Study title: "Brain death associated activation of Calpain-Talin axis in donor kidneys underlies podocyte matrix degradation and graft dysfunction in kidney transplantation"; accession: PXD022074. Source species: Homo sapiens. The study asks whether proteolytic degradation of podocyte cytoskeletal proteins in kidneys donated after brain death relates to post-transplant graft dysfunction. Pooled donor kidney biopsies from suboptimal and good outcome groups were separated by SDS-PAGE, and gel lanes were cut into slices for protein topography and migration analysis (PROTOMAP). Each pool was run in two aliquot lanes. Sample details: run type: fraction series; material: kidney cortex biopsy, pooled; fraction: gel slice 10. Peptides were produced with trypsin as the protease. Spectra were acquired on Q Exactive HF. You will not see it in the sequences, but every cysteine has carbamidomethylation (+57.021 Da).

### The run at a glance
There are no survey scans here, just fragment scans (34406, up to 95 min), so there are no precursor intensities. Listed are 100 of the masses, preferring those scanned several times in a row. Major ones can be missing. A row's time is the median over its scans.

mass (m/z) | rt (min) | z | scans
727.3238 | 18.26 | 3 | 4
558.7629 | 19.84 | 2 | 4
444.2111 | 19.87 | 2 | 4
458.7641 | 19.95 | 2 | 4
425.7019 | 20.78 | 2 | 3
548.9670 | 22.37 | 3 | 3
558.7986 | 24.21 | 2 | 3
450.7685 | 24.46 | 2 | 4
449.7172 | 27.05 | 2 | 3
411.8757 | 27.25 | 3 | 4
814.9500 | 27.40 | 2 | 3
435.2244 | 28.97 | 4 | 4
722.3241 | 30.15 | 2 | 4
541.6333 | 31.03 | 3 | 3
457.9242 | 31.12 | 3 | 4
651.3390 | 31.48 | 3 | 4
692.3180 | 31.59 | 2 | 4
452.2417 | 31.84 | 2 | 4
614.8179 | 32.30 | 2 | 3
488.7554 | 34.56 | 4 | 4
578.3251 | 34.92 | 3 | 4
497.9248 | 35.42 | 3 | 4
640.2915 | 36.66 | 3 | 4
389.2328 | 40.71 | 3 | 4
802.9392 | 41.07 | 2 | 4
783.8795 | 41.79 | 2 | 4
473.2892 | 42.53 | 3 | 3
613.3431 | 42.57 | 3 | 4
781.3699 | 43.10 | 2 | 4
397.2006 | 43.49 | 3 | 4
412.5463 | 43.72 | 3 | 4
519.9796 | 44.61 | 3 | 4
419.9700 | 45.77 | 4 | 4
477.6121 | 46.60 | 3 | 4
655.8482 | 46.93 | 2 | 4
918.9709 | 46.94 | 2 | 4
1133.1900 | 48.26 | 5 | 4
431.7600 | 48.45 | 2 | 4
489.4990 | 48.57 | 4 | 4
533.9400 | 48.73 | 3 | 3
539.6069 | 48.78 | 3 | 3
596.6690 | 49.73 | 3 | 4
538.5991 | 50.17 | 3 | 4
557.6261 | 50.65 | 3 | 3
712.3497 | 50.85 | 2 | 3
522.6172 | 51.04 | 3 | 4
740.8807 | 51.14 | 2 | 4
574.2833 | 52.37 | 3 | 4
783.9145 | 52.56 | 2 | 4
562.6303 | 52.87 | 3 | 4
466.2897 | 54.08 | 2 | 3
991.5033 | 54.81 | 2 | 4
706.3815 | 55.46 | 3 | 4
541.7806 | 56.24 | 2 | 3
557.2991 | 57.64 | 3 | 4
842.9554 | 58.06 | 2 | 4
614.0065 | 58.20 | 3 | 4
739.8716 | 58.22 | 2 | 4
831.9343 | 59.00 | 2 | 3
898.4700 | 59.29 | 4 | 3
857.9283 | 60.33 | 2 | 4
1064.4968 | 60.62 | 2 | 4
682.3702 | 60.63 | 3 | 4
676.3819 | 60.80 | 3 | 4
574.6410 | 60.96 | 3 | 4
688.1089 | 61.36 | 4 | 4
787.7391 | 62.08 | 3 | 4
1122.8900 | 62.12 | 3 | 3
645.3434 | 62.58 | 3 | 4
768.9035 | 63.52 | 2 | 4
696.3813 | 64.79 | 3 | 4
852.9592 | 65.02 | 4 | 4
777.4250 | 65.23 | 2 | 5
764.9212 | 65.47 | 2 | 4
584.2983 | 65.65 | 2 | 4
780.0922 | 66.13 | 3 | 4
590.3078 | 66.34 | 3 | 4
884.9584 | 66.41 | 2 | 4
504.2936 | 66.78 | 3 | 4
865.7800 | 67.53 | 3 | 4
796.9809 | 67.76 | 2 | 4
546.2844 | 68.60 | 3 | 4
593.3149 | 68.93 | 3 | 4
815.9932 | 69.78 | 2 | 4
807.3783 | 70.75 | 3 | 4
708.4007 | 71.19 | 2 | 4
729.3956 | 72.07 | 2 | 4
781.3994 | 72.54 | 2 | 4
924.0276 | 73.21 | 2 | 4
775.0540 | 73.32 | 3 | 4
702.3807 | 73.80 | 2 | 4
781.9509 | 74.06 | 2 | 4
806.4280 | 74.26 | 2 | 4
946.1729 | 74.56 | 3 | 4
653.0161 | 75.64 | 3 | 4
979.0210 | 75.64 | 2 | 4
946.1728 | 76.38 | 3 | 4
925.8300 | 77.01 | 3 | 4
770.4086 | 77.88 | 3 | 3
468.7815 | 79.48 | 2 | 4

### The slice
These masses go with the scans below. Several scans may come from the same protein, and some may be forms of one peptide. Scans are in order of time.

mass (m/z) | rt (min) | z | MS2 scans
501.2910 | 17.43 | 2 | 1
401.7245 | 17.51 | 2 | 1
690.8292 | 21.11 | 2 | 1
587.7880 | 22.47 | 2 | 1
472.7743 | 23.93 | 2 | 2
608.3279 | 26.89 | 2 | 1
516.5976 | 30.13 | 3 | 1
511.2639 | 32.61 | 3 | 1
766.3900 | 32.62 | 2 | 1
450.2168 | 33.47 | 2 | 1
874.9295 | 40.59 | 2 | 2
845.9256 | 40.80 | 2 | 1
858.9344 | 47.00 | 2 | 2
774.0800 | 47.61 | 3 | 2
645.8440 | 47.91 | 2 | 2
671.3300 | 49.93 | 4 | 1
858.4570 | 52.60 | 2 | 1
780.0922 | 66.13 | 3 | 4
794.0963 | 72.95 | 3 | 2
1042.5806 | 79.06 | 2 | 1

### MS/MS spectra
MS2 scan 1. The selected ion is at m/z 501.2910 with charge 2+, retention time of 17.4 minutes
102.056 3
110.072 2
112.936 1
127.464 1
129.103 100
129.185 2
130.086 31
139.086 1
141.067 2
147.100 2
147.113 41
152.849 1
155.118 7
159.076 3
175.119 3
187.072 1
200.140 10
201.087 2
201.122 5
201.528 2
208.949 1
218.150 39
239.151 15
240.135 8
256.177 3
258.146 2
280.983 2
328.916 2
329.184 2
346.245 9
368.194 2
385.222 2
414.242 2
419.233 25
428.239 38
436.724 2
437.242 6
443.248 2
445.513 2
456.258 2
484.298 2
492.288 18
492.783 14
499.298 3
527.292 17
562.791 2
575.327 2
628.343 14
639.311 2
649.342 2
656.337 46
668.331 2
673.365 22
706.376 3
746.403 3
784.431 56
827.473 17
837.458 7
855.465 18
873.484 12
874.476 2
Assignments:
Imm-E 102.056
y1-H2O 129.103
y1-NH3 130.086
y1 147.113
y2-H2O 200.140
internal EA 201.087
y2-NH3 201.122
y2 218.150
b2-NH3 239.151
internal EK-H2O 240.135
b2 256.177
internal EK 258.146
internal AEK 329.184
y3 346.245
b3-NH3 368.194
b3 385.222
b8-H2O++ 419.233
b8++ 428.239
y8-NH3++ 443.248
b4 456.258
prec-H2O++ 492.288
prec-NH3++ 492.783
a5 499.298
b5 527.292
a6 628.343
b6-NH3 639.311
b6 656.337
y7 746.403
b7 784.431
a8 827.473
b8-H2O 837.458
b8 855.465
Plausible peptides:
1) VREAAEKAK (confidence 99%)

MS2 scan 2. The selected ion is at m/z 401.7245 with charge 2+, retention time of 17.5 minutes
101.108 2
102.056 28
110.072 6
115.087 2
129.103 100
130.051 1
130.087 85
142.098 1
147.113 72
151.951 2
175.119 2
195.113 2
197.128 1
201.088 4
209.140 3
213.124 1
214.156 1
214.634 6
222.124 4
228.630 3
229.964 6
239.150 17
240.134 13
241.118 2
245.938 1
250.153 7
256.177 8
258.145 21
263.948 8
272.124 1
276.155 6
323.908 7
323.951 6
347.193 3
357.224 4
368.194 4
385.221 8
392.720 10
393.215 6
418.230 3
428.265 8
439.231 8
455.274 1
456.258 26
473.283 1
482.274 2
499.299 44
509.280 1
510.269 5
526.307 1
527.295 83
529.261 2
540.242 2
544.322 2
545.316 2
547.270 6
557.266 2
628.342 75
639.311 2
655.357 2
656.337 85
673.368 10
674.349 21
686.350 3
Relative to scan 1, the neutral mass is about 199.13 Da lighter. Shared peaks include that scan's b2, b3, b4, b5, b6 and y1. Shifted by that mass: scan 1's y7 to 547.270 (y5 here).
Assignments:
Imm-K 101.108
Imm-E 102.056
y1-H2O 129.103
y1-NH3 130.087
y1 147.113
internal EA 201.088
b4++ 228.630
b2-NH3 239.150
b2 256.177
y2-H2O 258.145
internal EAA 272.124
y2 276.155
y3 347.193
a3 357.224
b3-NH3 368.194
b3 385.221
prec-H2O++ 392.720
prec-NH3++ 393.215
y4 418.230
a4 428.265
b4-NH3 439.231
b4 456.258
a5 499.299
b5-H2O 509.280
b5-NH3 510.269
b5 527.295
y5-H2O 529.261
y5 547.270
a6 628.342
b6-NH3 639.311
b6 656.337
y6-NH3 686.350
Plausible peptides:
1) VREAAEK (confidence 99%)

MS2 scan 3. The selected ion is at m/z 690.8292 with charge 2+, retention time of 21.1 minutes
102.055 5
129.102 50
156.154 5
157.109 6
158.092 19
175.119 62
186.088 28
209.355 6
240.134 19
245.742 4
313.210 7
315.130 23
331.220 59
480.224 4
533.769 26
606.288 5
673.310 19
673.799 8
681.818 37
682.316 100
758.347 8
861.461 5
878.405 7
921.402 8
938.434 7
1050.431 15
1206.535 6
Assignments:
Imm-E 102.055
y1-H2O 157.109
a2 158.092
y1 175.119
b2 186.088
y2-H2O 313.210
b3 315.130
y2 331.220
y8++ 533.769
b5 606.288
prec-H2O++ 681.818
prec-NH3++ 682.316
y6-NH3 758.347
y7-NH3 921.402
y7 938.434
b9 1050.431
b10 1206.535
Plausible peptides:
1) NAEKYAEEDRR (confidence 99%)

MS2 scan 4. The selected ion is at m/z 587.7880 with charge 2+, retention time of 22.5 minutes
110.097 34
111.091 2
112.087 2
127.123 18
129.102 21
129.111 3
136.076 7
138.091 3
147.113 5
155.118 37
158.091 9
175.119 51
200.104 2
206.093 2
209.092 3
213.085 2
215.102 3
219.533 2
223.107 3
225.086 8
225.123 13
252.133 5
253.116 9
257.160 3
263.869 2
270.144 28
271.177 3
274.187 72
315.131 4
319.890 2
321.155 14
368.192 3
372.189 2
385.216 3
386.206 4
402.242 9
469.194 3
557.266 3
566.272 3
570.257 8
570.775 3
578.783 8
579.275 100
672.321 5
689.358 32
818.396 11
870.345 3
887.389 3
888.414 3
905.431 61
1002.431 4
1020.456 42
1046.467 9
Assignments:
Imm-R-NH3 112.087
a1 127.123
b1 155.118
y1-NH3 158.091
y1 175.119
b2-H2O 252.133
b2-NH3 253.116
b2 270.144
y2-NH3 271.177
y3-NH3 385.216
y3 402.242
b4-NH3 469.194
prec-H2O++ 578.783
prec-NH3++ 579.275
y6 689.358
y7 818.396
b8-NH3 870.345
y8-NH3 888.414
y8 905.431
y9 1020.456
Plausible peptides:
1) (+26)-KDSETGENIR (confidence 90%)

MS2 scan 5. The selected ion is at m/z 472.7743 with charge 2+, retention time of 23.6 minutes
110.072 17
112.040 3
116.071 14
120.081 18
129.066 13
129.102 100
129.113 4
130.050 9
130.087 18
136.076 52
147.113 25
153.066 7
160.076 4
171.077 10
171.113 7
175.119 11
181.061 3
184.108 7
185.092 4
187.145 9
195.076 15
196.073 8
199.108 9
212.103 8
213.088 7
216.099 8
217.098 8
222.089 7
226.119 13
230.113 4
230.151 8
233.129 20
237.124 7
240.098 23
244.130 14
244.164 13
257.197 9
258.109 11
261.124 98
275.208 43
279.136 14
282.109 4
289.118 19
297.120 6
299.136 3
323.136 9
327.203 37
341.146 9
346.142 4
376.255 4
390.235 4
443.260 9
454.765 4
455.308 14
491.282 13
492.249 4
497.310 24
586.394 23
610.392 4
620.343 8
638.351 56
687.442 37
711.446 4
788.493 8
Assignments:
a1 129.066
y1-H2O 129.102
y1-NH3 130.087
y1 147.113
a2 230.113
b2-H2O 240.098
y2-H2O 257.197
b2 258.109
y2 275.208
internal PTK 327.203
b3-H2O 341.146
y3 376.255
y5 586.394
y6 687.442
y7 788.493
Plausible peptides:
1) (ac)-NTTIPTKK (confidence 90%)

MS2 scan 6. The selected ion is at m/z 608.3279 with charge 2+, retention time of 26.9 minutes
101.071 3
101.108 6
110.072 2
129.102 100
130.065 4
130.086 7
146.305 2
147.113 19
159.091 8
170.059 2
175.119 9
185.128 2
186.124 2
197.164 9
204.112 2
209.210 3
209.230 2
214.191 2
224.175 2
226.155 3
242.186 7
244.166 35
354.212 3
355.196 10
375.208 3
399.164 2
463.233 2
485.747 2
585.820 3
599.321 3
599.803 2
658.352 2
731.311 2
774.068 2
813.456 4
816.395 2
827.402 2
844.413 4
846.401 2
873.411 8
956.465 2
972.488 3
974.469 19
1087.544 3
Assignments:
Imm-Q 101.071
a1 101.108
y1-H2O 129.102
y1-NH3 130.086
y1 147.113
Imm-W 159.091
a2 214.191
b2-H2O 224.175
y2-H2O 226.155
b2 242.186
y2 244.166
y3-H2O 354.212
y3-NH3 355.196
prec-H2O++ 599.321
prec-NH3++ 599.803
b7 658.352
y7 816.395
b8-NH3 827.402
y8 873.411
y9-H2O 956.465
b9 972.488
y9 974.469
y10 1087.544
Plausible peptides:
1) KLTGGSNWQPK (confidence 99%)

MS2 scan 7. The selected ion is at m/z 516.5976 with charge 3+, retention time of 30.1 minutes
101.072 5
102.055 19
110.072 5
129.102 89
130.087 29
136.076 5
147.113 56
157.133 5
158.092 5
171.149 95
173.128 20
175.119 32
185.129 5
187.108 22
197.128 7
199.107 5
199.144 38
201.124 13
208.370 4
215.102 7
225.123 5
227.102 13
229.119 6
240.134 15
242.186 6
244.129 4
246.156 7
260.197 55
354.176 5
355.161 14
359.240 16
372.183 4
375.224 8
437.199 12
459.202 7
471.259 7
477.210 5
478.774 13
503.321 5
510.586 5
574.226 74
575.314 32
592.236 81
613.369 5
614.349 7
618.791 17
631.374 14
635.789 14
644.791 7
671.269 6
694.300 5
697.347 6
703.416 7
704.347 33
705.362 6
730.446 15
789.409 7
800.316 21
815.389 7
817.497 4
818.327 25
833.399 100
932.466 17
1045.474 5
Assignments:
Imm-Q 101.072
Imm-E 102.055
y1-H2O 129.102
y1-NH3 130.087
Imm-Y 136.076
y1 147.113
y2-H2O 242.186
y2 260.197
y3 375.224
b7++ 459.202
internal VQKD 471.259
b3 477.210
y8++ 478.774
y4 503.321
prec-H2O+++ 510.586
b4-H2O 574.226
b4 592.236
y5-H2O 613.369
y5-NH3 614.349
y5 631.374
b10-H2O++ 635.789
b10++ 644.791
b5-H2O 671.269
internal PEVQKD 697.347
y6 730.446
b6-H2O 800.316
b6 818.327
b8 1045.474
Plausible peptides:
1) (ac)-RYDDPEVQKDIK (confidence 80%)
2) anything else (confidence 20%)

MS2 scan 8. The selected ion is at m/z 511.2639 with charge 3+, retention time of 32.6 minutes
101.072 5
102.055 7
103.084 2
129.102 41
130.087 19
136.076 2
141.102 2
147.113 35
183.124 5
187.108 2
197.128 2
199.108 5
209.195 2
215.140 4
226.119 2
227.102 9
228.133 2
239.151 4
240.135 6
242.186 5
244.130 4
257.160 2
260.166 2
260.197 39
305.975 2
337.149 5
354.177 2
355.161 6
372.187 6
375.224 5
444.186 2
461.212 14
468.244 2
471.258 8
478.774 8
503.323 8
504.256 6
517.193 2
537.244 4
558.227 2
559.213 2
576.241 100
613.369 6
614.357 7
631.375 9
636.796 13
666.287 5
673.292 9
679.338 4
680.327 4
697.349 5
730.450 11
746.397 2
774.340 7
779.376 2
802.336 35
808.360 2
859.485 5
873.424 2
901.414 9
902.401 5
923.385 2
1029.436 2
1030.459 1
Assignments:
Imm-Q 101.072
Imm-E 102.055
y1-H2O 129.102
y1-NH3 130.087
Imm-Y 136.076
y1 147.113
b1 183.124
internal PE-CO 199.108
internal PE 227.102
internal VQ 228.133
y2-H2O 242.186
internal KD 244.130
internal QK 257.160
y2 260.197
b5++ 337.149
internal QKD 372.187
y3 375.224
b3-NH3 444.186
b3 461.212
internal VQKD 471.258
y8++ 478.774
y4 503.323
b4-H2O 558.227
b4-NH3 559.213
b4 576.241
y5-H2O 613.369
y5-NH3 614.357
y5 631.375
b10++ 636.796
b5 673.292
internal PEVQKD 697.349
y6 730.450
a6 774.340
b6 802.336
y7 859.485
b7 901.414
Plausible peptides:
1) (+26)-RYDDPEVQKDIK (confidence 85%)
2) anything else (confidence 15%)

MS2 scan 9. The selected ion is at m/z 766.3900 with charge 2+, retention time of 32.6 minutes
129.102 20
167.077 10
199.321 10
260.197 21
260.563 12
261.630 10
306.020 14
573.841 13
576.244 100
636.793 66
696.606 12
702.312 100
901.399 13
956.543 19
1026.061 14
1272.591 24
Assignments:
y1-H2O 129.102
y2 260.197
b4 576.244
b10++ 636.793
b7 901.399
y8 956.543
b10 1272.591
Plausible peptides:
1) (+26)-RYDDPEVQKDIK (confidence 30%)
2) anything else (confidence 70%)

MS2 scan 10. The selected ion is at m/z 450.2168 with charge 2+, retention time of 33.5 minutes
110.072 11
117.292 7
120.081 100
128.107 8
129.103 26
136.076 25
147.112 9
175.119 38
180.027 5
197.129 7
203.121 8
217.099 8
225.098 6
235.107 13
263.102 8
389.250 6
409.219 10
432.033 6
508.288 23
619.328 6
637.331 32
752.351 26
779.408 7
Assignments:
Imm-F 120.081
Imm-Y 136.076
y1 175.119
a2 235.107
b2 263.102
y3 409.219
y4 508.288
y5 637.331
y6 752.351
Plausible peptides:
1) FDEVYAR (confidence 99%)

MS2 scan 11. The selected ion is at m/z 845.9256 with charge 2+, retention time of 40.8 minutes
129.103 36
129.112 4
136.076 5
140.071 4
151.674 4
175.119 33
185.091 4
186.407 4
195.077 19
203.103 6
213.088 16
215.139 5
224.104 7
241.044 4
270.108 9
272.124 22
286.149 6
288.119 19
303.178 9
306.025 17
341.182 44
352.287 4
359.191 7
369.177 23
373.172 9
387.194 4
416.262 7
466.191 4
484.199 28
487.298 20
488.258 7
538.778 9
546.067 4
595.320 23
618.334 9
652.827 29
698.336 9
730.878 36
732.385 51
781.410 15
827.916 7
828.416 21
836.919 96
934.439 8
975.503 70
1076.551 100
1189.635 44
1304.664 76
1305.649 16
Assignments:
Imm-R 129.112
y1 175.119
a2 203.103
b2-H2O 213.088
internal LT 215.139
b3-H2O 270.108
internal GVD 272.124
y2-NH3 286.149
b3 288.119
y2 303.178
a4 359.191
b4-H2O 369.177
internal TGVD 373.172
b4 387.194
y3 416.262
b5-H2O 484.199
y4 487.298
y8++ 488.258
y9++ 538.778
y10++ 595.320
y5 618.334
y11++ 652.827
b7-H2O 698.336
y13++ 730.878
y6 732.385
y14++ 781.410
prec-H2O++ 836.919
y8 975.503
y9 1076.551
y10 1189.635
y11 1304.664
Plausible peptides:
1) ETGVDLTKDNMALQR (confidence 99%)

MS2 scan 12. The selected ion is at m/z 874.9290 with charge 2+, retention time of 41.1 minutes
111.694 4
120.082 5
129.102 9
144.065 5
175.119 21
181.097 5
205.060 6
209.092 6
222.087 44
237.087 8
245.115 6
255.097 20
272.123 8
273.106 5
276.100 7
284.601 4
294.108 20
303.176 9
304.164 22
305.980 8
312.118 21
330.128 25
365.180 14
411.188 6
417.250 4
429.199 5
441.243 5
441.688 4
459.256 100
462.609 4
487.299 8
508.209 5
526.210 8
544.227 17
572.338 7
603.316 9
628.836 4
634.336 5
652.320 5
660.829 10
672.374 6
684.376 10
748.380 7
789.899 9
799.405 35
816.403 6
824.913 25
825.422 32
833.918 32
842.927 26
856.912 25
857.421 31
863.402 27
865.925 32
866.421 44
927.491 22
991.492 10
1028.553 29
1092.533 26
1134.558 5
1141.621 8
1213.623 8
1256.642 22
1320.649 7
Compared with scan 11, this peptide measures about 58.01 Da heavier. The peaks in common include scan 11's y1, y2 and y4.
Assignments:
a1 144.065
y1 175.119
a2 245.115
b2-H2O 255.097
internal GVD 272.123
b2 273.106
y2 303.176
b3-H2O 312.118
b3 330.128
b4-H2O 411.188
b4 429.199
y4 487.299
b5-H2O 526.210
b5 544.227
y10++ 603.316
y5 634.336
y11-NH3++ 652.320
y11++ 660.829
y6-CH4SO 684.376
y6 748.380
y7-CH4SO 799.405
prec-CH4SO++ 842.927
y7 863.402
prec-H2O++ 865.925
prec-NH3++ 866.421
y8-CH4SO 927.491
y8 991.492
y9 1092.533
y10-CH4SO 1141.621
y11 1320.649
Plausible peptides:
1) (ac)-ETGVDLTKDNM(ox)ALQR (confidence 85%)
2) anything else (confidence 15%)

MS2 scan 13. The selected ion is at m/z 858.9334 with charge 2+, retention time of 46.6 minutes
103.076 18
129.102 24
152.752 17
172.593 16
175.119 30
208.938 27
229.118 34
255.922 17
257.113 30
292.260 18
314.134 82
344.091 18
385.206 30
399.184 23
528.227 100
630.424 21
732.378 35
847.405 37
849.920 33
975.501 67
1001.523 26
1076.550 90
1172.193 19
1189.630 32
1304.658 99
Relative to scan 11, the neutral mass is about 26.02 Da heavier. Shared peaks include that scan's y1, y6, y8, y9, y10 and y11. Shifted by that mass: scan 11's b3 to 314.134.
Assignments:
y1 175.119
a2 229.118
b2 257.113
b3 314.134
internal GVDL 385.206
b5 528.227
y6 732.378
y7 847.405
prec-H2O++ 849.920
y8 975.501
y9 1076.550
y10 1189.630
y11 1304.658
Plausible peptides:
1) (+26)-ETGVDLTKDNMALQR (confidence 90%)

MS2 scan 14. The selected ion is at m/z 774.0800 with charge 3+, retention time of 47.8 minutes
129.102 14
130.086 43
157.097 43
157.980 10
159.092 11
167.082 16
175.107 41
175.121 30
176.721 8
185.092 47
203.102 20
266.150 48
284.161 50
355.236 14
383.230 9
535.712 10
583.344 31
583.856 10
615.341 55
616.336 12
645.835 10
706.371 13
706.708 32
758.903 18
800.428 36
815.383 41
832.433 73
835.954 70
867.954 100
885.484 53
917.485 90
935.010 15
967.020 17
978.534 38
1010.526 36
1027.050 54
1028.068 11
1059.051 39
Assignments:
internal VG-CO 129.102
internal VG 157.097
a2 175.107
y1 175.121
b2-H2O 185.092
b2 203.102
internal PSV-H2O 266.150
internal PSV 284.161
internal PSVV 383.230
y11-CH4SO++ 583.344
y11++ 615.341
y14++ 758.903
y15-CH4SO++ 800.428
y15++ 832.433
y16-CH4SO++ 835.954
y16++ 867.954
y17-CH4SO++ 885.484
y17++ 917.485
y18++ 967.020
y19-CH4SO++ 978.534
y19++ 1010.526
y20++ 1059.051
Plausible peptides:
1) TTPSVVAFTADGERLVGM(ox)PAKR at M+1 (confidence 90%)

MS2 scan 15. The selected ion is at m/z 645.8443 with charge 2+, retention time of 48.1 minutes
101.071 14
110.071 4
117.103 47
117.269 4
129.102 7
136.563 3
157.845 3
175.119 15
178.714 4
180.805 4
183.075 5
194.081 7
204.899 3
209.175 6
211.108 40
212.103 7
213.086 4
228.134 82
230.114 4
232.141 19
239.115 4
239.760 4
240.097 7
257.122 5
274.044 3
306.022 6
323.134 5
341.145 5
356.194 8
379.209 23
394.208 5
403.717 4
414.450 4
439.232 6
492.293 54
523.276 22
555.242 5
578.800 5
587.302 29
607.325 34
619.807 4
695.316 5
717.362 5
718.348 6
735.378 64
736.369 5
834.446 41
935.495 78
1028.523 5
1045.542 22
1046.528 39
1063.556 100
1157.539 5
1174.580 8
Assignments:
Imm-Q 101.071
y1 175.119
b2-NH3 211.108
internal QT-H2O 212.103
b2 228.134
internal QT 230.114
y2 232.141
internal QQ 257.122
b3 356.194
y3 379.209
b4-H2O 439.232
y4 492.293
y9-H2O++ 523.276
y10-H2O++ 587.302
y5 607.325
y6-H2O 717.362
y6-NH3 718.348
y6 735.378
y7 834.446
y8 935.495
y9-H2O 1045.542
y9-NH3 1046.528
y9 1063.556
y10-NH3 1174.580
Plausible peptides:
1) VQQTVQDLFGR (confidence 99%)

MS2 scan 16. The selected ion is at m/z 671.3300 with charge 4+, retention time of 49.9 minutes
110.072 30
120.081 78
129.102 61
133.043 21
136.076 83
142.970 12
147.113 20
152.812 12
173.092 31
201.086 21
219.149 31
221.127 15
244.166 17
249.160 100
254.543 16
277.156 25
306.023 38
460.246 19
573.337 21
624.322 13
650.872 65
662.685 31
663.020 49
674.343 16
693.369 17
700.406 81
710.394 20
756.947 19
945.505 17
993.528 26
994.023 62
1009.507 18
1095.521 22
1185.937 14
Assignments: none made
Plausible peptides: no confident match

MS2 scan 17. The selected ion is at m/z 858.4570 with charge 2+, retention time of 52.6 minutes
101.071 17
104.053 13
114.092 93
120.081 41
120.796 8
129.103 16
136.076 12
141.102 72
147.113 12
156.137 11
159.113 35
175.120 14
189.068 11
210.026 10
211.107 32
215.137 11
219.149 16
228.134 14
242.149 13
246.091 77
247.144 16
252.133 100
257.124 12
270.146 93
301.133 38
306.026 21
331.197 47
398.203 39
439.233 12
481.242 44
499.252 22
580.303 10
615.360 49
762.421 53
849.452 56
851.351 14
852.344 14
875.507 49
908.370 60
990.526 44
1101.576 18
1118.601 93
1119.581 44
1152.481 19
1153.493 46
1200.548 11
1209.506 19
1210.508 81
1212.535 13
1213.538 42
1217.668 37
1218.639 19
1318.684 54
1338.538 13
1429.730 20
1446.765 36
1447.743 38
Assignments:
Imm-Q 101.071
a1 114.092
Imm-F 120.081
y1-H2O 129.103
y1 147.113
internal VQ 228.134
a2 242.149
b2-H2O 252.133
internal QQ 257.124
b2 270.146
y3 331.197
b3 398.203
b4-H2O 481.242
b4 499.252
b5-H2O 580.303
y6 615.360
y7 762.421
prec-H2O++ 849.452
y8 875.507
y9 990.526
b9 1101.576
y10 1118.601
y11 1217.668
y13-NH3 1429.730
y13 1446.765
Plausible peptides:
1) (ac)-VQQTVQDLFGRAPSK (confidence 85%)
2) anything else (confidence 15%)

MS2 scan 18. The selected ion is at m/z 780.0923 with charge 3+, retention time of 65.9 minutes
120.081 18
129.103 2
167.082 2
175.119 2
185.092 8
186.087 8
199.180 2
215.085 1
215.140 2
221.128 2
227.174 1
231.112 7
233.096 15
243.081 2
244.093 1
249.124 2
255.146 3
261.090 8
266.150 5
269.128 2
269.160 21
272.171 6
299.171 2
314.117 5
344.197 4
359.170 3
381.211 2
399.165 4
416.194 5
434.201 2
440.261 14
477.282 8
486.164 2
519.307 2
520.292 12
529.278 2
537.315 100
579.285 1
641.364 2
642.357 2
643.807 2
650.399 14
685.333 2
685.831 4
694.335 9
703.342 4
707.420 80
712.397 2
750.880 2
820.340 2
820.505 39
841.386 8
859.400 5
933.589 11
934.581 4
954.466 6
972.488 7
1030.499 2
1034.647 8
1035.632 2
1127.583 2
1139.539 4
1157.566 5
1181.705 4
Assignments:
Imm-F 120.081
y1 175.119
internal GQ 186.087
internal LL-CO 199.180
internal TL 215.140
internal FT-CO 221.128
internal LL 227.174
internal FT-H2O 231.112
a2 233.096
b2-H2O 243.081
internal AGD 244.093
internal FT 249.124
y2-NH3 255.146
b2 261.090
internal PPA 266.150
y5++ 269.160
y2 272.171
internal LGQ 299.171
b3-H2O 314.117
internal GQFT 434.201
y4 440.261
b5-H2O 486.164
y5-NH3 520.292
y5 537.315
b11++ 579.285
b12-H2O++ 643.807
y6 650.399
b13-H2O++ 694.335
b13++ 703.342
y7 707.420
b14-H2O++ 750.880
y8 820.505
b8-H2O 841.386
b8 859.400
y9 933.589
b9-H2O 954.466
b9 972.488
b11 1157.566
y11 1181.705
Plausible peptides:
1) EMAGDNKLLGQFTLIGIPPAPR (confidence 99%)

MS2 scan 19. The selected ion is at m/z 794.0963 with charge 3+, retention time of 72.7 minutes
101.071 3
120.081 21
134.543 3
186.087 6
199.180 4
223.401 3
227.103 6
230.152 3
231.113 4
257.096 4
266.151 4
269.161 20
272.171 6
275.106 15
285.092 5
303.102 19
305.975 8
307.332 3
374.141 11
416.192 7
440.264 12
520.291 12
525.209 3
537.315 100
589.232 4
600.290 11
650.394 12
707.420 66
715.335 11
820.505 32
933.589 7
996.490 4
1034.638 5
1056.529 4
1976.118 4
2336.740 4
Relative to scan 18, this peptide measures about 42.01 Da heavier. Shared peaks include that scan's y2, y4, y5, y5++, y6, y7, y8 and y9. Moved by the same mass, divided by the ion's charge: that scan's b2 to 303.102, b11++ to 600.290.
Assignments:
Imm-Q 101.071
Imm-F 120.081
internal GQ 186.087
internal PPA 266.151
y5++ 269.161
y2 272.171
a2 275.106
b2-H2O 285.092
b2 303.102
b3 374.141
y4 440.264
y5-NH3 520.291
y5 537.315
b11++ 600.290
y6 650.394
y7 707.420
y8 820.505
y9 933.589
b9-H2O 996.490
y10 1034.638
Plausible peptides:
1) (+26)-EM(ox)AGDNKLLGQFTLIGIPPAPR (confidence 90%)

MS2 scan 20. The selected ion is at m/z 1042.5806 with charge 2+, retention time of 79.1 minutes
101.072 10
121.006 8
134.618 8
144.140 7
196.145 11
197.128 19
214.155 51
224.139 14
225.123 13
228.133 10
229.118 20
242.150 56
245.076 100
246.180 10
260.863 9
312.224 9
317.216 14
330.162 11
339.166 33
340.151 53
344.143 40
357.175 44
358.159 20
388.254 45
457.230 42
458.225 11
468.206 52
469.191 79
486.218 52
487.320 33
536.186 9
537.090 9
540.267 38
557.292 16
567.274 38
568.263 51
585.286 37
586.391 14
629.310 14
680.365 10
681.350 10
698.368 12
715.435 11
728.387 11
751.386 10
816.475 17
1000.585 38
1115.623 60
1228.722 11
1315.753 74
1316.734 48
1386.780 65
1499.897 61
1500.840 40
Assignments:
a1 101.072
a2 214.155
b2-H2O 224.139
b2-NH3 225.123
internal LD 229.118
b2 242.150
internal DE 245.076
y2 246.180
y3 317.216
internal TEV 330.162
b3-H2O 339.166
b3-NH3 340.151
internal DEV 344.143
b3 357.175
internal LDE 358.159
y4 388.254
internal LDEV 457.230
a4 458.225
b4-H2O 468.206
b4-NH3 469.191
b4 486.218
y5 487.320
a5 557.292
b5-H2O 567.274
b5-NH3 568.263
b5 585.286
y6 586.391
b6-H2O 680.365
b6-NH3 681.350
b6 698.368
y7 715.435
b7-H2O 751.386
y8 816.475
y10 1000.585
y11 1115.623
y12 1228.722
y13 1315.753
y14 1386.780
Plausible peptides:
1) QLDEVLASIDALTEVVAAVK (confidence 99%)

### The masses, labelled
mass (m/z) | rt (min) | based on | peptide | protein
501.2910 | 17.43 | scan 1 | VREAAEKAK | HSPA9
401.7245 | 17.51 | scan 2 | VREAAEK | HSPA9
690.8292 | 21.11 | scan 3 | NAEKYAEEDRR | HSPA9
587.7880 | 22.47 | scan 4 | (+26)-KDSETGENIR | HSPA9
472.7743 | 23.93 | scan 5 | (ac)-NTTIPTKK | HSPA9
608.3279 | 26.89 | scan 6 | KLTGGSNWQPK | PICALM
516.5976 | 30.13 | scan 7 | (ac)-RYDDPEVQKDIK (uncertain) | HSPA9, if the peptide is right
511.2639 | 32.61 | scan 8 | (+26)-RYDDPEVQKDIK | HSPA9
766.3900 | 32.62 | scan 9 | (+26)-RYDDPEVQKDIK (only a guess) | HSPA9, if the peptide is right
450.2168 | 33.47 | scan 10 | FDEVYAR | ENTPD3
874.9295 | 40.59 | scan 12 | (ac)-ETGVDLTKDNM(ox)ALQR | HSPA9
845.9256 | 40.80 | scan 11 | ETGVDLTKDNMALQR | HSPA9
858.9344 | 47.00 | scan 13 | (+26)-ETGVDLTKDNMALQR | HSPA9
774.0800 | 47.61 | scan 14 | TTPSVVAFTADGERLVGM(ox)PAKR at M+1 | HSPA9
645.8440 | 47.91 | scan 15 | VQQTVQDLFGR | HSPA9
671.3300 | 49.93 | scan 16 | no label | -
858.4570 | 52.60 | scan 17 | (ac)-VQQTVQDLFGRAPSK | HSPA9
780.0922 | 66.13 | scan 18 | EMAGDNKLLGQFTLIGIPPAPR | HSPA9
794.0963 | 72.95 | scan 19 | (+26)-EM(ox)AGDNKLLGQFTLIGIPPAPR | HSPA9
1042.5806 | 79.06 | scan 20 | QLDEVLASIDALTEVVAAVK | HAO2

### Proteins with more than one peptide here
- Scans 1, 2, 3, 4, 5, 8, 11, 12, 13, 14, 15, 17, 18 and 19: 11 peptides of Stress-70 protein, mitochondrial (HSPA9, P38646). These scans cover residues 86-107, 127-138, 293-316, 395-409, 461-468, 492-513, 564-574 and 625-634 of its 679 residues. Scans 7 and 9 may belong here too.